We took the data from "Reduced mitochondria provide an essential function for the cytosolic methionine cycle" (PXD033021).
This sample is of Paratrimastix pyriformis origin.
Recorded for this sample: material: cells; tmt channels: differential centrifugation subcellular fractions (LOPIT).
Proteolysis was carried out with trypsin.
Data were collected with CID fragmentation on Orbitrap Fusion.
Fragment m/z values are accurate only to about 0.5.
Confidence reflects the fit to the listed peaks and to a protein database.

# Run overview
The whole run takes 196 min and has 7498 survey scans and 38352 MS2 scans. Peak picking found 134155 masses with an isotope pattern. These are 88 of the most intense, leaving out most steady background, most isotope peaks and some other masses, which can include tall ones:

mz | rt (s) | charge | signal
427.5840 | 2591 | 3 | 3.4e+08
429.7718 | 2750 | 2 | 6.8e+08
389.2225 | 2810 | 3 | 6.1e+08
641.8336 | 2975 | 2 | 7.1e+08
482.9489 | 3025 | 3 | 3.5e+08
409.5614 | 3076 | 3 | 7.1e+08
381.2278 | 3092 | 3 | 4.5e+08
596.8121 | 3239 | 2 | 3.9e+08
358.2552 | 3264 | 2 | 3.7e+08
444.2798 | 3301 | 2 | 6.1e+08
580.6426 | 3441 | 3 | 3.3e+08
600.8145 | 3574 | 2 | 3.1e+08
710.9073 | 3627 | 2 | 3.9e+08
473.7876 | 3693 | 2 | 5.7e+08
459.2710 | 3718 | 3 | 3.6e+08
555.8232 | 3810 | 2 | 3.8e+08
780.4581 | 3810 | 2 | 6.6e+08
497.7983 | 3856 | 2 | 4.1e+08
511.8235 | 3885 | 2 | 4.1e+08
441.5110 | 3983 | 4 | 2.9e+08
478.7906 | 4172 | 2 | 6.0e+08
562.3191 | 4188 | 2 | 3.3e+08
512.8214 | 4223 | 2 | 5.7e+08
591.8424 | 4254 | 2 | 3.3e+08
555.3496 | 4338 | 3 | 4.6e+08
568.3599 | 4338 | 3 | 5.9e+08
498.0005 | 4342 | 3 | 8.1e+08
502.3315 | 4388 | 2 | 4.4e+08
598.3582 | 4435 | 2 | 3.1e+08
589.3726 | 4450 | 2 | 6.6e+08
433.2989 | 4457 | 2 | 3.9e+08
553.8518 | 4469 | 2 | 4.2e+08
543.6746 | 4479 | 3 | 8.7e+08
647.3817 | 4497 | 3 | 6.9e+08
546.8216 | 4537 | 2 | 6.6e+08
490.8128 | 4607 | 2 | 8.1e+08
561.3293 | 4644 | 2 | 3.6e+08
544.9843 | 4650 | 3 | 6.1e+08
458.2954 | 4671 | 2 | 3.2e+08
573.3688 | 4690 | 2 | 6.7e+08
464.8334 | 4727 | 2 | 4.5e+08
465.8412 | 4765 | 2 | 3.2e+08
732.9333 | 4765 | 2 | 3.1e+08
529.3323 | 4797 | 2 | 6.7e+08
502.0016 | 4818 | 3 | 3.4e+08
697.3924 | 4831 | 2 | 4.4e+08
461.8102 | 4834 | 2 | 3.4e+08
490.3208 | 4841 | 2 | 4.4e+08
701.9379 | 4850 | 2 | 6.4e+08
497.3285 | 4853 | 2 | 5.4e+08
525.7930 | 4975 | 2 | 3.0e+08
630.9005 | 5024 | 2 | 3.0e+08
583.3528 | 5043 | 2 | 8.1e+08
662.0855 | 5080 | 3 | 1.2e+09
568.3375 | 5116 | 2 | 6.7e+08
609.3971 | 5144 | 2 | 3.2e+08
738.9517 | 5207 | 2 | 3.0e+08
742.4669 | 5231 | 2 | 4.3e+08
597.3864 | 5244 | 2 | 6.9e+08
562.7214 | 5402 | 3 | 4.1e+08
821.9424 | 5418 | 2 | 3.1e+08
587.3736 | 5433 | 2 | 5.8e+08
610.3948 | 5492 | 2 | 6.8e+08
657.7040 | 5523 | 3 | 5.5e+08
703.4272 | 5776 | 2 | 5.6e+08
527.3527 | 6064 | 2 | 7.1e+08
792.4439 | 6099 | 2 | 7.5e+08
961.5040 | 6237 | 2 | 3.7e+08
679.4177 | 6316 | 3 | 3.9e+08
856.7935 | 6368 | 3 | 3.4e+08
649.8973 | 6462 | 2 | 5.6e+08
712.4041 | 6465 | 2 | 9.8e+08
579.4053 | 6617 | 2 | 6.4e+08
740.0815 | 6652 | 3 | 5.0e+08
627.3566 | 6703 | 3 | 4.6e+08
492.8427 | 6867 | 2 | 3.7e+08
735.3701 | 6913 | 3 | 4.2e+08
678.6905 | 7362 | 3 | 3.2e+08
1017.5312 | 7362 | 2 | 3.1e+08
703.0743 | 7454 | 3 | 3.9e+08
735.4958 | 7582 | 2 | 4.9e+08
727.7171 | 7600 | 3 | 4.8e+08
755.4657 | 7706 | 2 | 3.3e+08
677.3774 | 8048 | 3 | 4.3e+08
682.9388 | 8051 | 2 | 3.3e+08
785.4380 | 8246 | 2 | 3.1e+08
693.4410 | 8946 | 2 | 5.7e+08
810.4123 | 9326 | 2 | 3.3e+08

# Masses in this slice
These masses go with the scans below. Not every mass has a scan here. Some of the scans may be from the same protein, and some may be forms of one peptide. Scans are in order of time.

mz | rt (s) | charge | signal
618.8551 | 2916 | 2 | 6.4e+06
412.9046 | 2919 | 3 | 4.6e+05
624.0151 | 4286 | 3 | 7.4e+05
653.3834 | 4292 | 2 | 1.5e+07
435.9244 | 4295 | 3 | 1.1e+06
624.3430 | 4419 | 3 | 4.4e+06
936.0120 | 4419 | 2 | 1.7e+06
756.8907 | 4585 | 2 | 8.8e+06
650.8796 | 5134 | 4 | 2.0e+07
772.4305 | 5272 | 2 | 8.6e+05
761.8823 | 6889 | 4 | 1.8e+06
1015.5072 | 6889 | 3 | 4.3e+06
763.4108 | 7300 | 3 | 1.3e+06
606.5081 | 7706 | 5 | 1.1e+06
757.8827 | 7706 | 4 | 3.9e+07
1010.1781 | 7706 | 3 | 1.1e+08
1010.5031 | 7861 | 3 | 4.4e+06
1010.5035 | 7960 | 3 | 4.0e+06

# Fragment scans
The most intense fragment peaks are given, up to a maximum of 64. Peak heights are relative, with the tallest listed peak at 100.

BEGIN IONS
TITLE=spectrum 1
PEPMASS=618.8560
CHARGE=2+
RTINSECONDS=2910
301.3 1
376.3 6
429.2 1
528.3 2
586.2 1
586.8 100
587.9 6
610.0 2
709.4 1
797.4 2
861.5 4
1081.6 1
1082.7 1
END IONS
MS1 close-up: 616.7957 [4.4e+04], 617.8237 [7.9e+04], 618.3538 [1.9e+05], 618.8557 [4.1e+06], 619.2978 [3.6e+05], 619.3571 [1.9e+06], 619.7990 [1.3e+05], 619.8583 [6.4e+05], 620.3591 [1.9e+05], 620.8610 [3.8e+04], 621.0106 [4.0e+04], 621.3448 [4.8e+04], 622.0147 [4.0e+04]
Best hit: (+229.16)-AQVAM(+15.99)DK(+229.16), probability 0.90
Source protein: Glycine-rich RNA binding protein (PAPYR_9071, A0ABQ8U990)
Fragment annotation:
* 301.3 = b1
* 376.3 = y1
* 429.2 = b2
* 528.3 = b3
* 861.5 = b6

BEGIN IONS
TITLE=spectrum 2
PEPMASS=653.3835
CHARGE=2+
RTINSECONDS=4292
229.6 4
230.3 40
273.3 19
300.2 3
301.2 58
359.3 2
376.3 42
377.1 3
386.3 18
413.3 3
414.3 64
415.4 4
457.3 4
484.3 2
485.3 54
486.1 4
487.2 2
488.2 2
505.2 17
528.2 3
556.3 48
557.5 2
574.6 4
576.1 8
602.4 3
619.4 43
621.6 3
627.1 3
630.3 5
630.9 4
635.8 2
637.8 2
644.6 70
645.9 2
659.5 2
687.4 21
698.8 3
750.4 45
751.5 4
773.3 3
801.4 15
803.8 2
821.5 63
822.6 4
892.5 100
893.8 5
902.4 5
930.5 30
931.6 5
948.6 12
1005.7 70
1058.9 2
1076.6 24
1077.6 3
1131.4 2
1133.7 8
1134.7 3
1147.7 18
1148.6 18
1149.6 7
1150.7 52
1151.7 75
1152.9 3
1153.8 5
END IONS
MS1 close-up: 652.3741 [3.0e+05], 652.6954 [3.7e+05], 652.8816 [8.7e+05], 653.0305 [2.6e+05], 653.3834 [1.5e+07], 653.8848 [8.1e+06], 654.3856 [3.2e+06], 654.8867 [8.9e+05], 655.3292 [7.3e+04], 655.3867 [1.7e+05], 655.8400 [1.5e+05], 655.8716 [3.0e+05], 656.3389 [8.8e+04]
Best hit: (+229.16)-AIAAMNEK(+229.16), probability 0.99
Source protein: Glycine-rich RNA binding protein (PAPYR_9071, A0ABQ8U990)
Fragment annotation:
* 273.3 = a1
* 301.2 = b1
* 359.3 = y1-NH3
* 376.3 = y1
* 377.1 = y1+i
* 386.3 = a2
* 414.3 = b2
* 415.4 = b2+i
* 457.3 = a3
* 485.3 = b3
* 486.1 = b3+i
* 505.2 = y2
* 556.3 = b4
* 557.5 = b4+i
* 602.4 = y3-NH3
* 619.4 = y3
* 644.6 = prec-H2O²⁺
* 659.5 = a5
* 687.4 = b5
* 750.4 = y4
* 751.5 = y4+i
* 801.4 = b6
* 821.5 = y5
* 822.6 = y5+i
* 892.5 = y6
* 930.5 = b7
* 931.6 = b7+i
* 1005.7 = y7

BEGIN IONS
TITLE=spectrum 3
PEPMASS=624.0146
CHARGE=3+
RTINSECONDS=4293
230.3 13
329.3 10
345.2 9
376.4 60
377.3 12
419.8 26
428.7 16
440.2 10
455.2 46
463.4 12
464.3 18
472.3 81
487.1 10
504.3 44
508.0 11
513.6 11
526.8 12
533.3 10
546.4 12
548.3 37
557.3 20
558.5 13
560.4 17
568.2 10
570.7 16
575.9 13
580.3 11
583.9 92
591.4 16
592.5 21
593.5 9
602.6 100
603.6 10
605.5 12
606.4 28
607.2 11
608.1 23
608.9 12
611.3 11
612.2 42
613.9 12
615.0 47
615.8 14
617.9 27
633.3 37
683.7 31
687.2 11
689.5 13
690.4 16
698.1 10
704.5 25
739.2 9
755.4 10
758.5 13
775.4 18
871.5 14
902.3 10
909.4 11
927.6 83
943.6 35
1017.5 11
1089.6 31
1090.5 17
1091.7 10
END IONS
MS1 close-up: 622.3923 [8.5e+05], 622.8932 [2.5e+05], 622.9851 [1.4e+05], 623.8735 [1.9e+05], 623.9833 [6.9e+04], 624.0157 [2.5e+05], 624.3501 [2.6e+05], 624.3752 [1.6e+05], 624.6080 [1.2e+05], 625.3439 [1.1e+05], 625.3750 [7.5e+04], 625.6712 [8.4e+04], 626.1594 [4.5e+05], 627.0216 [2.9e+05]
Best hit: (+229.16)-EAPVETAPAAAEQK(+229.16), probability 0.99
Source protein: Glycine-rich RNA binding protein (PAPYR_9071, A0ABQ8U990)
Fragment annotation:
* 376.4 = y1
* 377.3 = y1+i
* 455.2 = b7-H2O²⁺
* 464.3 = b7²⁺
* 472.3 = y7²⁺
* 504.3 = y2
* 508.0 = y8²⁺
* 548.3 = b9²⁺
* 583.9 = b10²⁺
* 633.3 = y3
* 683.7 = b12²⁺
* 704.5 = y4
* 755.4 = b5
* 758.5 = y5-NH3
* 775.4 = y5
* 927.6 = b7
* 943.6 = y7

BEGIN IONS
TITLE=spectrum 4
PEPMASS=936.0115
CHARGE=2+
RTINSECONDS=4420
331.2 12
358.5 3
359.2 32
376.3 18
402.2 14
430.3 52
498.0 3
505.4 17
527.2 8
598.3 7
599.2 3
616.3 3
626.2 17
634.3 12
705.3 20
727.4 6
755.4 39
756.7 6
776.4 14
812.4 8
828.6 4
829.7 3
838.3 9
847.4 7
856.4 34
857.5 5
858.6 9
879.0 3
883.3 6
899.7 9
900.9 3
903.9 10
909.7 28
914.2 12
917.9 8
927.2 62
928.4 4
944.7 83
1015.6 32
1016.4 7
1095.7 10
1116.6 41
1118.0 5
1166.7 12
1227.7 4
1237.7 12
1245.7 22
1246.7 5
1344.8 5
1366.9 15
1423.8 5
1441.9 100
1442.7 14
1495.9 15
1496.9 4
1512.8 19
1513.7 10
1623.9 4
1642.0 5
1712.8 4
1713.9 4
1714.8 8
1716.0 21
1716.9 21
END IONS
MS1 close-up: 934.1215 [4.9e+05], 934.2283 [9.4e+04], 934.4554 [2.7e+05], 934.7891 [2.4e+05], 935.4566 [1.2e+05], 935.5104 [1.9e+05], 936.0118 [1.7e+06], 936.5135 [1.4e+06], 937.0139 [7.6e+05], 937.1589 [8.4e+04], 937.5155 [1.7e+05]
Best hit: (+229.16)-EAPVETAPAAAEQ(+0.98)K(+229.16), probability 0.99
Source protein: Glycine-rich RNA binding protein (PAPYR_9071, A0ABQ8U990)
Fragment annotation:
* 331.2 = a1
* 359.2 = b1
* 376.3 = y1
* 402.2 = a2
* 430.3 = b2
* 505.4 = y2
* 527.2 = b3
* 598.3 = a4
* 616.3 = y3-H2O
* 626.2 = b4
* 634.3 = y3
* 705.3 = y4
* 727.4 = a5
* 755.4 = b5
* 776.4 = y5
* 828.6 = a6
* 847.4 = y6
* 856.4 = b6
* 857.5 = b6+i
* 909.7 = b7-H2O
* 927.2 = prec-H2O²⁺
* 944.7 = y7
* 1015.6 = y8
* 1016.4 = y8+i
* 1095.7 = b9
* 1116.6 = y9
* 1166.7 = b10
* 1227.7 = y10-H2O
* 1237.7 = b11
* 1245.7 = y10
* 1246.7 = y10+i
* 1344.8 = y11
* 1366.9 = b12
* 1423.8 = y12-H2O
* 1441.9 = y12
* 1442.7 = y12+i
* 1495.9 = b13
* 1496.9 = b13+i
* 1512.8 = y13
* 1513.7 = y13+i

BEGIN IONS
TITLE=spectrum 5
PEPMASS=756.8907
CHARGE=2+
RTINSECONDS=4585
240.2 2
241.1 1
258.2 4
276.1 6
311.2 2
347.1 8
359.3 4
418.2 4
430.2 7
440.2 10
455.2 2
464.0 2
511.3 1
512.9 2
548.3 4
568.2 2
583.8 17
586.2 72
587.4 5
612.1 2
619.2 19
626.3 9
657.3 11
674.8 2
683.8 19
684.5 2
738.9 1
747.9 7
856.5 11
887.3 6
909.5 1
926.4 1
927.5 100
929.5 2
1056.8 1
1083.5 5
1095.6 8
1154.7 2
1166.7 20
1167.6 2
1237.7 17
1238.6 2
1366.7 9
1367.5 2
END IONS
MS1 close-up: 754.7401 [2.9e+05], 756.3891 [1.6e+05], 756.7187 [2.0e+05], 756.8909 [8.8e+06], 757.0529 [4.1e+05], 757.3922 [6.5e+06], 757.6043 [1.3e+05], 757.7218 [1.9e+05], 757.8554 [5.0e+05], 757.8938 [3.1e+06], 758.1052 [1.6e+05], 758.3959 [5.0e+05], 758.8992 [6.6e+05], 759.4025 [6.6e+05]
Relative to scan 3, this peptide measures about 357.26 Da lighter. The peaks in common include scan 3's b7. Shifted by that mass: that scan's y3 to 276.1 (y2 here), y4 to 347.1 (y3 here), y5 to 418.2 (y4 here), y7 to 586.2 (y6 here).
Best hit: (+229.16)-EAPVETAPAAAEQ, probability 0.99
Source protein: Glycine-rich RNA binding protein (PAPYR_9071, A0ABQ8U990)
Fragment annotation:
* 258.2 = y2-H2O
* 276.1 = y2
* 347.1 = y3
* 359.3 = b1
* 418.2 = y4
* 430.2 = b2
* 568.2 = y6-H2O
* 586.2 = y6
* 626.3 = b4
* 657.3 = y7
* 747.9 = prec-H2O²⁺
* 856.5 = b6
* 887.3 = y9
* 909.5 = b7-H2O
* 927.5 = b7
* 1083.5 = y11
* 1095.6 = b9
* 1166.7 = b10
* 1167.6 = b10+i
* 1237.7 = b11
* 1238.6 = b11+i
* 1366.7 = b12

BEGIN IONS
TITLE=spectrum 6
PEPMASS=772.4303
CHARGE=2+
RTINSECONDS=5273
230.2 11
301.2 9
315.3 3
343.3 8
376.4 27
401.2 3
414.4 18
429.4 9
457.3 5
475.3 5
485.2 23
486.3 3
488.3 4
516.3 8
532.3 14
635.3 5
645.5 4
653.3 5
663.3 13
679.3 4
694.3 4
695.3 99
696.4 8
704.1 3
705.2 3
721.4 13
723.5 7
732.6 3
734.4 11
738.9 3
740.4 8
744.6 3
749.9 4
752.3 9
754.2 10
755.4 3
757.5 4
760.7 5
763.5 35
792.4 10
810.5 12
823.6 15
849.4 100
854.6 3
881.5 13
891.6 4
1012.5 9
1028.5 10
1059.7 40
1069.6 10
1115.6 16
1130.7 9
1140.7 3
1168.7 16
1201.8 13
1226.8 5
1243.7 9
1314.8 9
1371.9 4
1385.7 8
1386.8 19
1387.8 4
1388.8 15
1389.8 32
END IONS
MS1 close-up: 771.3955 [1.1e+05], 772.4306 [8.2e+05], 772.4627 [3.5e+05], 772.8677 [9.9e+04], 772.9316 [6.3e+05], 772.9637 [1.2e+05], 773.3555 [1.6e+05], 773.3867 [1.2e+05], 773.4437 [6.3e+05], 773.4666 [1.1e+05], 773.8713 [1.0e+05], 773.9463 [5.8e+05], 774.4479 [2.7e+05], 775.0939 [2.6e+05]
Best hit: (+229.16)-AQSFADYGVK(+229.16), probability 0.99
Source protein: Glycine-rich RNA binding protein (PAPYR_9071, A0ABQ8U990)
Fragment annotation:
* 301.2 = b1
* 376.4 = y1
* 401.2 = a2
* 429.4 = b2
* 457.3 = y2-H2O
* 475.3 = y2
* 488.3 = a3
* 516.3 = b3
* 532.3 = y3
* 635.3 = a4
* 645.5 = b4-H2O
* 663.3 = b4
* 695.3 = y4
* 696.4 = y4+i
* 734.4 = b5
* 763.5 = prec-H2O²⁺
* 792.4 = y5-H2O
* 810.5 = y5
* 849.4 = b6
* 881.5 = y6
* 1012.5 = b7
* 1028.5 = y7
* 1069.6 = b8
* 1115.6 = y8
* 1140.7 = a9
* 1168.7 = b9
* 1226.8 = y9-NH3
* 1243.7 = y9

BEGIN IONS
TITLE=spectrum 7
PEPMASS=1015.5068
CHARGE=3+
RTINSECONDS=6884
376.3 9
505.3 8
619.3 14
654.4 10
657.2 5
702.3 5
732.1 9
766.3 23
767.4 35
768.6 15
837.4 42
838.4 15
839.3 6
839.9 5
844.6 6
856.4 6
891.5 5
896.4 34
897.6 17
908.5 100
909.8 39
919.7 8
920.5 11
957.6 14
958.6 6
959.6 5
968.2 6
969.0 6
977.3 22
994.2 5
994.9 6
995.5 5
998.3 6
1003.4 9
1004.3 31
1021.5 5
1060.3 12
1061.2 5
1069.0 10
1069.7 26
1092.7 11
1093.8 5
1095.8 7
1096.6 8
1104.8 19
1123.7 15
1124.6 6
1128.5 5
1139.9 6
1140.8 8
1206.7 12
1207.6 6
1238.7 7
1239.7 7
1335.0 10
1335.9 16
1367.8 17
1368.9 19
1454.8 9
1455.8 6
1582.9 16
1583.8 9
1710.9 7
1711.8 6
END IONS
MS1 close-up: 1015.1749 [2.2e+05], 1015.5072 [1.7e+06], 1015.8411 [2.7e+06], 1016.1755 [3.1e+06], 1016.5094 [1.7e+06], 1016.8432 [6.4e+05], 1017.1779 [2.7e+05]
Relative to scan 2, the neutral mass is about 1738.75 Da heavier. Recurring here: scan 2's y1, y2 and y3.
Best hit: (+229.16)-GYGFIELNDESQQQNAIAAM(+15.99)NEK(+229.16), probability 0.99
Source protein: Glycine-rich RNA binding protein (PAPYR_9071, A0ABQ8U990)
Fragment annotation:
* 376.3 = y1
* 505.3 = y2
* 619.3 = y3
* 654.4 = b4
* 732.1 = y11²⁺
* 766.3 = y4
* 767.4 = b5
* 837.4 = y5
* 838.4 = y5+i
* 891.5 = y6-NH3
* 896.4 = b6
* 897.6 = b6+i
* 908.5 = y6
* 968.2 = b15-H2O²⁺
* 977.3 = b15²⁺
* 1003.4 = b16-H2O²⁺ or y7-H2O
* 1021.5 = y7
* 1060.3 = b17-H2O²⁺
* 1069.0 = b17²⁺
* 1092.7 = y8
* 1093.8 = y8+i
* 1104.8 = b18²⁺
* 1123.7 = b8
* 1124.6 = b8+i
* 1206.7 = y9
* 1207.6 = y9+i
* 1238.7 = b9
* 1335.0 = b22²⁺
* 1367.8 = b10
* 1454.8 = b11
* 1455.8 = b11+i
* 1582.9 = b12
* 1583.8 = b12+i
* 1710.9 = b13
* 1711.8 = b13+i

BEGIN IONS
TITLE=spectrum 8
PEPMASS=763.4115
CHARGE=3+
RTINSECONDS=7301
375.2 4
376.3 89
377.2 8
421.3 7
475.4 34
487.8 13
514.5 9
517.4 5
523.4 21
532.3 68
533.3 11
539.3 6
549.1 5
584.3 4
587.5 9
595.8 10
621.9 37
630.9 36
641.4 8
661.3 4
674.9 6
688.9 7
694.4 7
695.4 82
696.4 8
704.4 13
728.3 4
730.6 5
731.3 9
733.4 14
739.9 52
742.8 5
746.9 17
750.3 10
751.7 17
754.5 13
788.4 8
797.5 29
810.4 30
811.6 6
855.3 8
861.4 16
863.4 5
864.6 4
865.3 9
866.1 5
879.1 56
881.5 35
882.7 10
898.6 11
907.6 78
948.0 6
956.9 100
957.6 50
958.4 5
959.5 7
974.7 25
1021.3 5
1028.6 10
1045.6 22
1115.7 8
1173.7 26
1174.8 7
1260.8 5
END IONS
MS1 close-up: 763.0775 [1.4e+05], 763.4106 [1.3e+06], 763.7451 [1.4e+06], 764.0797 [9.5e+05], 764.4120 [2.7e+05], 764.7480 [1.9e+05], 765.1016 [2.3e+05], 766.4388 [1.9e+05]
Against scan 6, the neutral mass is about 744.37 Da heavier. The peaks in common include scan 6's y1, y2, y3, y4, y5, y6, y7 and y8. Shifted by that mass: scan 6's b1 to 1045.6 (b8 here), b2 to 1173.7 (b9 here).
Best hit: (+229.16)-SVTSEQLAQSFADYGVK(+229.16), probability 0.99
Source protein: Glycine-rich RNA binding protein (PAPYR_9071, A0ABQ8U990)
Fragment annotation:
* 376.3 = y1
* 377.2 = y1+i
* 475.4 = y2
* 487.8 = b7²⁺
* 517.4 = b3
* 523.4 = b8²⁺
* 532.3 = y3
* 533.3 = y3+i
* 587.5 = b9²⁺
* 621.9 = b10-H2O²⁺
* 630.9 = b10²⁺
* 695.4 = y4
* 696.4 = y4+i
* 704.4 = b11²⁺
* 731.3 = b12-H2O²⁺ or b12-NH3²⁺
* 733.4 = b5
* 739.9 = b12²⁺
* 788.4 = b13-H2O²⁺
* 797.5 = b13²⁺
* 810.4 = y5
* 811.6 = y5+i
* 861.4 = b6
* 863.4 = y6-H2O
* 879.1 = b14²⁺
* 881.5 = y6
* 898.6 = b15-H2O²⁺
* 907.6 = b15²⁺
* 948.0 = b16-H2O²⁺
* 956.9 = b16²⁺
* 1028.6 = y7
* 1045.6 = b8
* 1115.7 = y8
* 1173.7 = b9
* 1174.8 = b9+i

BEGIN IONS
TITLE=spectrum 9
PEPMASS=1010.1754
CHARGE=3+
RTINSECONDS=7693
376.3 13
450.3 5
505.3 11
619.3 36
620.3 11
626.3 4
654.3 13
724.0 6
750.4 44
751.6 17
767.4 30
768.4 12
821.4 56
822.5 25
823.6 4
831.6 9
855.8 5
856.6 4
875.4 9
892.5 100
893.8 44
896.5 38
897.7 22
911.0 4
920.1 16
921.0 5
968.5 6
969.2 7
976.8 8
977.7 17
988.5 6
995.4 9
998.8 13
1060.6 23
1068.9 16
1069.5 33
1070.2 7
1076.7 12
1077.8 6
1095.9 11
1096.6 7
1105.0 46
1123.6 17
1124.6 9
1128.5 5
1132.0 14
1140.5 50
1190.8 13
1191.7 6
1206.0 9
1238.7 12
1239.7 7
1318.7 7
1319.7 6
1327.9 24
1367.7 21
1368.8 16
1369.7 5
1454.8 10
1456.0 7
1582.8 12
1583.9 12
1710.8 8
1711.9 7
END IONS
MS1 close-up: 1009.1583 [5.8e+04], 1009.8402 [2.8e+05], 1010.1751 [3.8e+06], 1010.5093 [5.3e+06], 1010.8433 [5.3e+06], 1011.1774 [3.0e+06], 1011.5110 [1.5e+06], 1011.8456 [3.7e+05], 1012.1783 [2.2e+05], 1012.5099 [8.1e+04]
Against scan 7, this peptide measures about 15.99 Da lighter. Shared peaks include that scan's b11, b12, b13, b17²⁺, b18²⁺, y1, y2 and y3. Shifted by that mass: that scan's y4 to 750.4, y5 to 821.4, y6 to 892.5, y8 to 1076.7, y9 to 1190.8.
Best hit: (+229.16)-GYGFIELNDESQQQNAIAAMNEK(+229.16), probability 0.99
Source protein: Glycine-rich RNA binding protein (PAPYR_9071, A0ABQ8U990)
Fragment annotation:
* 376.3 = y1
* 450.3 = b2
* 505.3 = y2
* 619.3 = y3
* 620.3 = y3+i
* 626.3 = a4
* 654.3 = b4
* 724.0 = y11²⁺
* 750.4 = y4
* 767.4 = b5
* 768.4 = b5+i
* 821.4 = y5
* 822.5 = y5+i
* 831.6 = y13²⁺
* 855.8 = b13²⁺
* 875.4 = y6-NH3
* 892.5 = y6
* 896.5 = b6
* 911.0 = b14-H2O²⁺
* 920.1 = b14²⁺
* 988.5 = y7-NH3
* 1068.9 = b17²⁺
* 1076.7 = y8
* 1077.8 = y8+i
* 1105.0 = b18²⁺
* 1123.6 = b8
* 1124.6 = b8+i
* 1132.0 = y18²⁺
* 1140.5 = b19²⁺
* 1190.8 = y9
* 1191.7 = y9+i
* 1206.0 = b20²⁺
* 1238.7 = b9
* 1239.7 = b9+i
* 1318.7 = y10
* 1319.7 = y10+i
* 1367.7 = b10
* 1368.8 = b10+i
* 1454.8 = b11
* 1456.0 = b11+i
* 1582.8 = b12
* 1583.9 = b12+i
* 1710.8 = b13
* 1711.9 = b13+i

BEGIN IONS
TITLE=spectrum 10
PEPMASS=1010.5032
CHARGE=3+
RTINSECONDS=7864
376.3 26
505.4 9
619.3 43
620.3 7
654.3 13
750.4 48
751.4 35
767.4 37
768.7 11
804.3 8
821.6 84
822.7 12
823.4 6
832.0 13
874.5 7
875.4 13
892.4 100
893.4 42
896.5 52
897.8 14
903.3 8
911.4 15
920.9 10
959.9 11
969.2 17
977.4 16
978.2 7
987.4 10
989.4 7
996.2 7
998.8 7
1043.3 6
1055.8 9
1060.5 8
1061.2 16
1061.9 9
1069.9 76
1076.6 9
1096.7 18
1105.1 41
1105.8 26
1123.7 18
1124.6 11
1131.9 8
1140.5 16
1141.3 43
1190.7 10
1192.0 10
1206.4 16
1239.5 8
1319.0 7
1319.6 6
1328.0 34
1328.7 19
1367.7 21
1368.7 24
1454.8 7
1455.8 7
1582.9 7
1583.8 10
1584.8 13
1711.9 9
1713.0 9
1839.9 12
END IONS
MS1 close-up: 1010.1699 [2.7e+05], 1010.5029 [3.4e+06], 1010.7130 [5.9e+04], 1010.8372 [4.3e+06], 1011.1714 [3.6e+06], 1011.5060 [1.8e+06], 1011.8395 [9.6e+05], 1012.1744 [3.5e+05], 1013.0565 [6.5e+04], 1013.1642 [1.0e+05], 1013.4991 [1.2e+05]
Best hit: (+229.16)-GYGFIELN(+0.98)DESQQQNAIAAMNEK(+229.16), probability 0.35; else (+229.16)-GYGFIELNDESQQ(+0.98)QNAIAAMNEK(+229.16), probability 0.20; else (+229.16)-GYGFIELNDESQ(+0.98)QQNAIAAMNEK(+229.16), probability 0.20; else (+229.16)-GYGFIELNDESQQQ(+0.98)NAIAAMNEK(+229.16), probability 0.15
Source protein: Glycine-rich RNA binding protein (PAPYR_9071, A0ABQ8U990)
Fragment annotation for the first candidate:
* 376.3 = y1
* 505.4 = y2
* 619.3 = y3
* 620.3 = y3+i
* 654.3 = b4
* 750.4 = y4
* 767.4 = b5
* 804.3 = y5-NH3
* 821.6 = y5
* 822.7 = y5+i
* 874.5 = y6-H2O
* 875.4 = y6-NH3
* 892.4 = y6
* 893.4 = y6+i
* 896.5 = b6
* 911.4 = b14-H2O²⁺
* 920.9 = b14²⁺
* 977.4 = b15²⁺
* 1060.5 = b17-H2O²⁺
* 1069.9 = b17²⁺
* 1076.6 = y8
* 1105.1 = b18²⁺
* 1140.5 = b19²⁺
* 1190.7 = y9
* 1206.4 = b20²⁺
* 1239.5 = b9
* 1328.0 = b22²⁺
* 1368.7 = b10
* 1455.8 = b11
* 1583.8 = b12
* 1711.9 = b13
* 1713.0 = b13+i
* 1839.9 = b14

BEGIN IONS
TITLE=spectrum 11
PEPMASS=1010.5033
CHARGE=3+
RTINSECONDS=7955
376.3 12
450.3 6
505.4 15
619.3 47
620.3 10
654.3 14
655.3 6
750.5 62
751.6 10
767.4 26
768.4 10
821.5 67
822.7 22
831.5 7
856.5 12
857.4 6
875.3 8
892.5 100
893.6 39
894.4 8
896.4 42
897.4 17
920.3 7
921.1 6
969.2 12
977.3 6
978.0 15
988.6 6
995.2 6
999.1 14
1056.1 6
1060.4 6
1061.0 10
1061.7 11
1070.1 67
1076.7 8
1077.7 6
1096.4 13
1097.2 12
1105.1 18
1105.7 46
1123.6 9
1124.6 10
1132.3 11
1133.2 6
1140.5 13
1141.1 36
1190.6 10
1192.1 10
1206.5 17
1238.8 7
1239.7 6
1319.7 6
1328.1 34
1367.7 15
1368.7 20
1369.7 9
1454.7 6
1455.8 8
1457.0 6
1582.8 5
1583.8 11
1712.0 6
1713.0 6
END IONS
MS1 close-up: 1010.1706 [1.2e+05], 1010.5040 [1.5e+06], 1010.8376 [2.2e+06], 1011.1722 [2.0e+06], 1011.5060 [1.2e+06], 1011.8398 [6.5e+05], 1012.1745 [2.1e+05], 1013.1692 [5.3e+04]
Compared with scan 9, this peptide measures about 0.98 Da heavier. Shared peaks include scan 9's y3, y4, y5, y6, y8, y9, y13²⁺ and y18²⁺.
Best hit: (+229.16)-GYGFIELN(+0.98)DESQQQNAIAAMNEK(+229.16), probability 0.60; else (+229.16)-GYGFIELNDESQQ(+0.98)QNAIAAMNEK(+229.16), probability 0.10; else (+229.16)-GYGFIELNDESQ(+0.98)QQNAIAAMNEK(+229.16), probability 0.10; else (+229.16)-GYGFIELNDESQQQ(+0.98)NAIAAMNEK(+229.16), probability 0.10
Source protein: Glycine-rich RNA binding protein (PAPYR_9071, A0ABQ8U990)
Fragment annotation for the first candidate:
* 376.3 = y1
* 450.3 = b2
* 505.4 = y2
* 619.3 = y3
* 620.3 = y3+i
* 654.3 = b4
* 655.3 = b4+i
* 750.5 = y4
* 751.6 = y4+i
* 767.4 = b5
* 768.4 = b5+i
* 821.5 = y5
* 831.5 = y13²⁺
* 856.5 = b13²⁺
* 875.3 = y6-NH3
* 892.5 = y6
* 893.6 = y6+i
* 896.4 = b6 or y14²⁺
* 920.3 = b14²⁺
* 977.3 = b15²⁺
* 988.6 = y7-NH3
* 1076.7 = y8
* 1077.7 = y8+i
* 1105.1 = b18²⁺
* 1124.6 = b8
* 1132.3 = y18²⁺
* 1140.5 = b19²⁺
* 1190.6 = y9
* 1206.5 = b20²⁺
* 1368.7 = b10
* 1369.7 = b10+i
* 1455.8 = b11
* 1457.0 = b11+i
* 1583.8 = b12
* 1712.0 = b13
* 1713.0 = b13+i

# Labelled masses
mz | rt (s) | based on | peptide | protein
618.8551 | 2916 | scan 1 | (+229.16)-AQVAM(+15.99)DK(+229.16) | Glycine-rich RNA binding protein (A0ABQ8U990)
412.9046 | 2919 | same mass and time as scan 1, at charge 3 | (+229.16)-AQVAM(+15.99)DK(+229.16) | Glycine-rich RNA binding protein (A0ABQ8U990)
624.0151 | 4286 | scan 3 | (+229.16)-EAPVETAPAAAEQK(+229.16) | Glycine-rich RNA binding protein (A0ABQ8U990)
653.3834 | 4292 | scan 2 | (+229.16)-AIAAMNEK(+229.16) | Glycine-rich RNA binding protein (A0ABQ8U990)
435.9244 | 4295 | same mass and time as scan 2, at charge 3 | (+229.16)-AIAAMNEK(+229.16) | Glycine-rich RNA binding protein (A0ABQ8U990)
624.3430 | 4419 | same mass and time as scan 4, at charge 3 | (+229.16)-EAPVETAPAAAEQ(+0.98)K(+229.16) | Glycine-rich RNA binding protein (A0ABQ8U990)
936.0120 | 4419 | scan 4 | (+229.16)-EAPVETAPAAAEQ(+0.98)K(+229.16) | Glycine-rich RNA binding protein (A0ABQ8U990)
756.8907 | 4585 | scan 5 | (+229.16)-EAPVETAPAAAEQ | Glycine-rich RNA binding protein (A0ABQ8U990)
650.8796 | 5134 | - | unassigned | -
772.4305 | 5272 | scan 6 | (+229.16)-AQSFADYGVK(+229.16) | Glycine-rich RNA binding protein (A0ABQ8U990)
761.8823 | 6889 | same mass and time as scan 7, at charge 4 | (+229.16)-GYGFIELNDESQQQNAIAAM(+15.99)NEK(+229.16) | Glycine-rich RNA binding protein (A0ABQ8U990)
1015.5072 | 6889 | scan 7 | (+229.16)-GYGFIELNDESQQQNAIAAM(+15.99)NEK(+229.16) | Glycine-rich RNA binding protein (A0ABQ8U990)
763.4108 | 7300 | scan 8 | (+229.16)-SVTSEQLAQSFADYGVK(+229.16) | Glycine-rich RNA binding protein (A0ABQ8U990)
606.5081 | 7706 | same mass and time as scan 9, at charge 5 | (+229.16)-GYGFIELNDESQQQNAIAAMNEK(+229.16) | Glycine-rich RNA binding protein (A0ABQ8U990)
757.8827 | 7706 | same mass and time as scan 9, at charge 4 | (+229.16)-GYGFIELNDESQQQNAIAAMNEK(+229.16) | Glycine-rich RNA binding protein (A0ABQ8U990)
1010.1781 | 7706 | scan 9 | (+229.16)-GYGFIELNDESQQQNAIAAMNEK(+229.16) | Glycine-rich RNA binding protein (A0ABQ8U990)
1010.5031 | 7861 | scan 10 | (+229.16)-GYGFIELN(+0.98)DESQQQNAIAAMNEK(+229.16) (site uncertain) | Glycine-rich RNA binding protein (A0ABQ8U990)
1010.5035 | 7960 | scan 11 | (+229.16)-GYGFIELN(+0.98)DESQQQNAIAAMNEK(+229.16) (site uncertain) | Glycine-rich RNA binding protein (A0ABQ8U990)

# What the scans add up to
- Scans 1, 2, 3, 4, 5, 6, 7, 8, 9, 10 and 11: 7 peptides of Glycine-rich RNA binding protein (PAPYR_9071, A0ABQ8U990). These scans cover residues 341-347, 460-476, 491-513 and 532-545 of its 547 residues.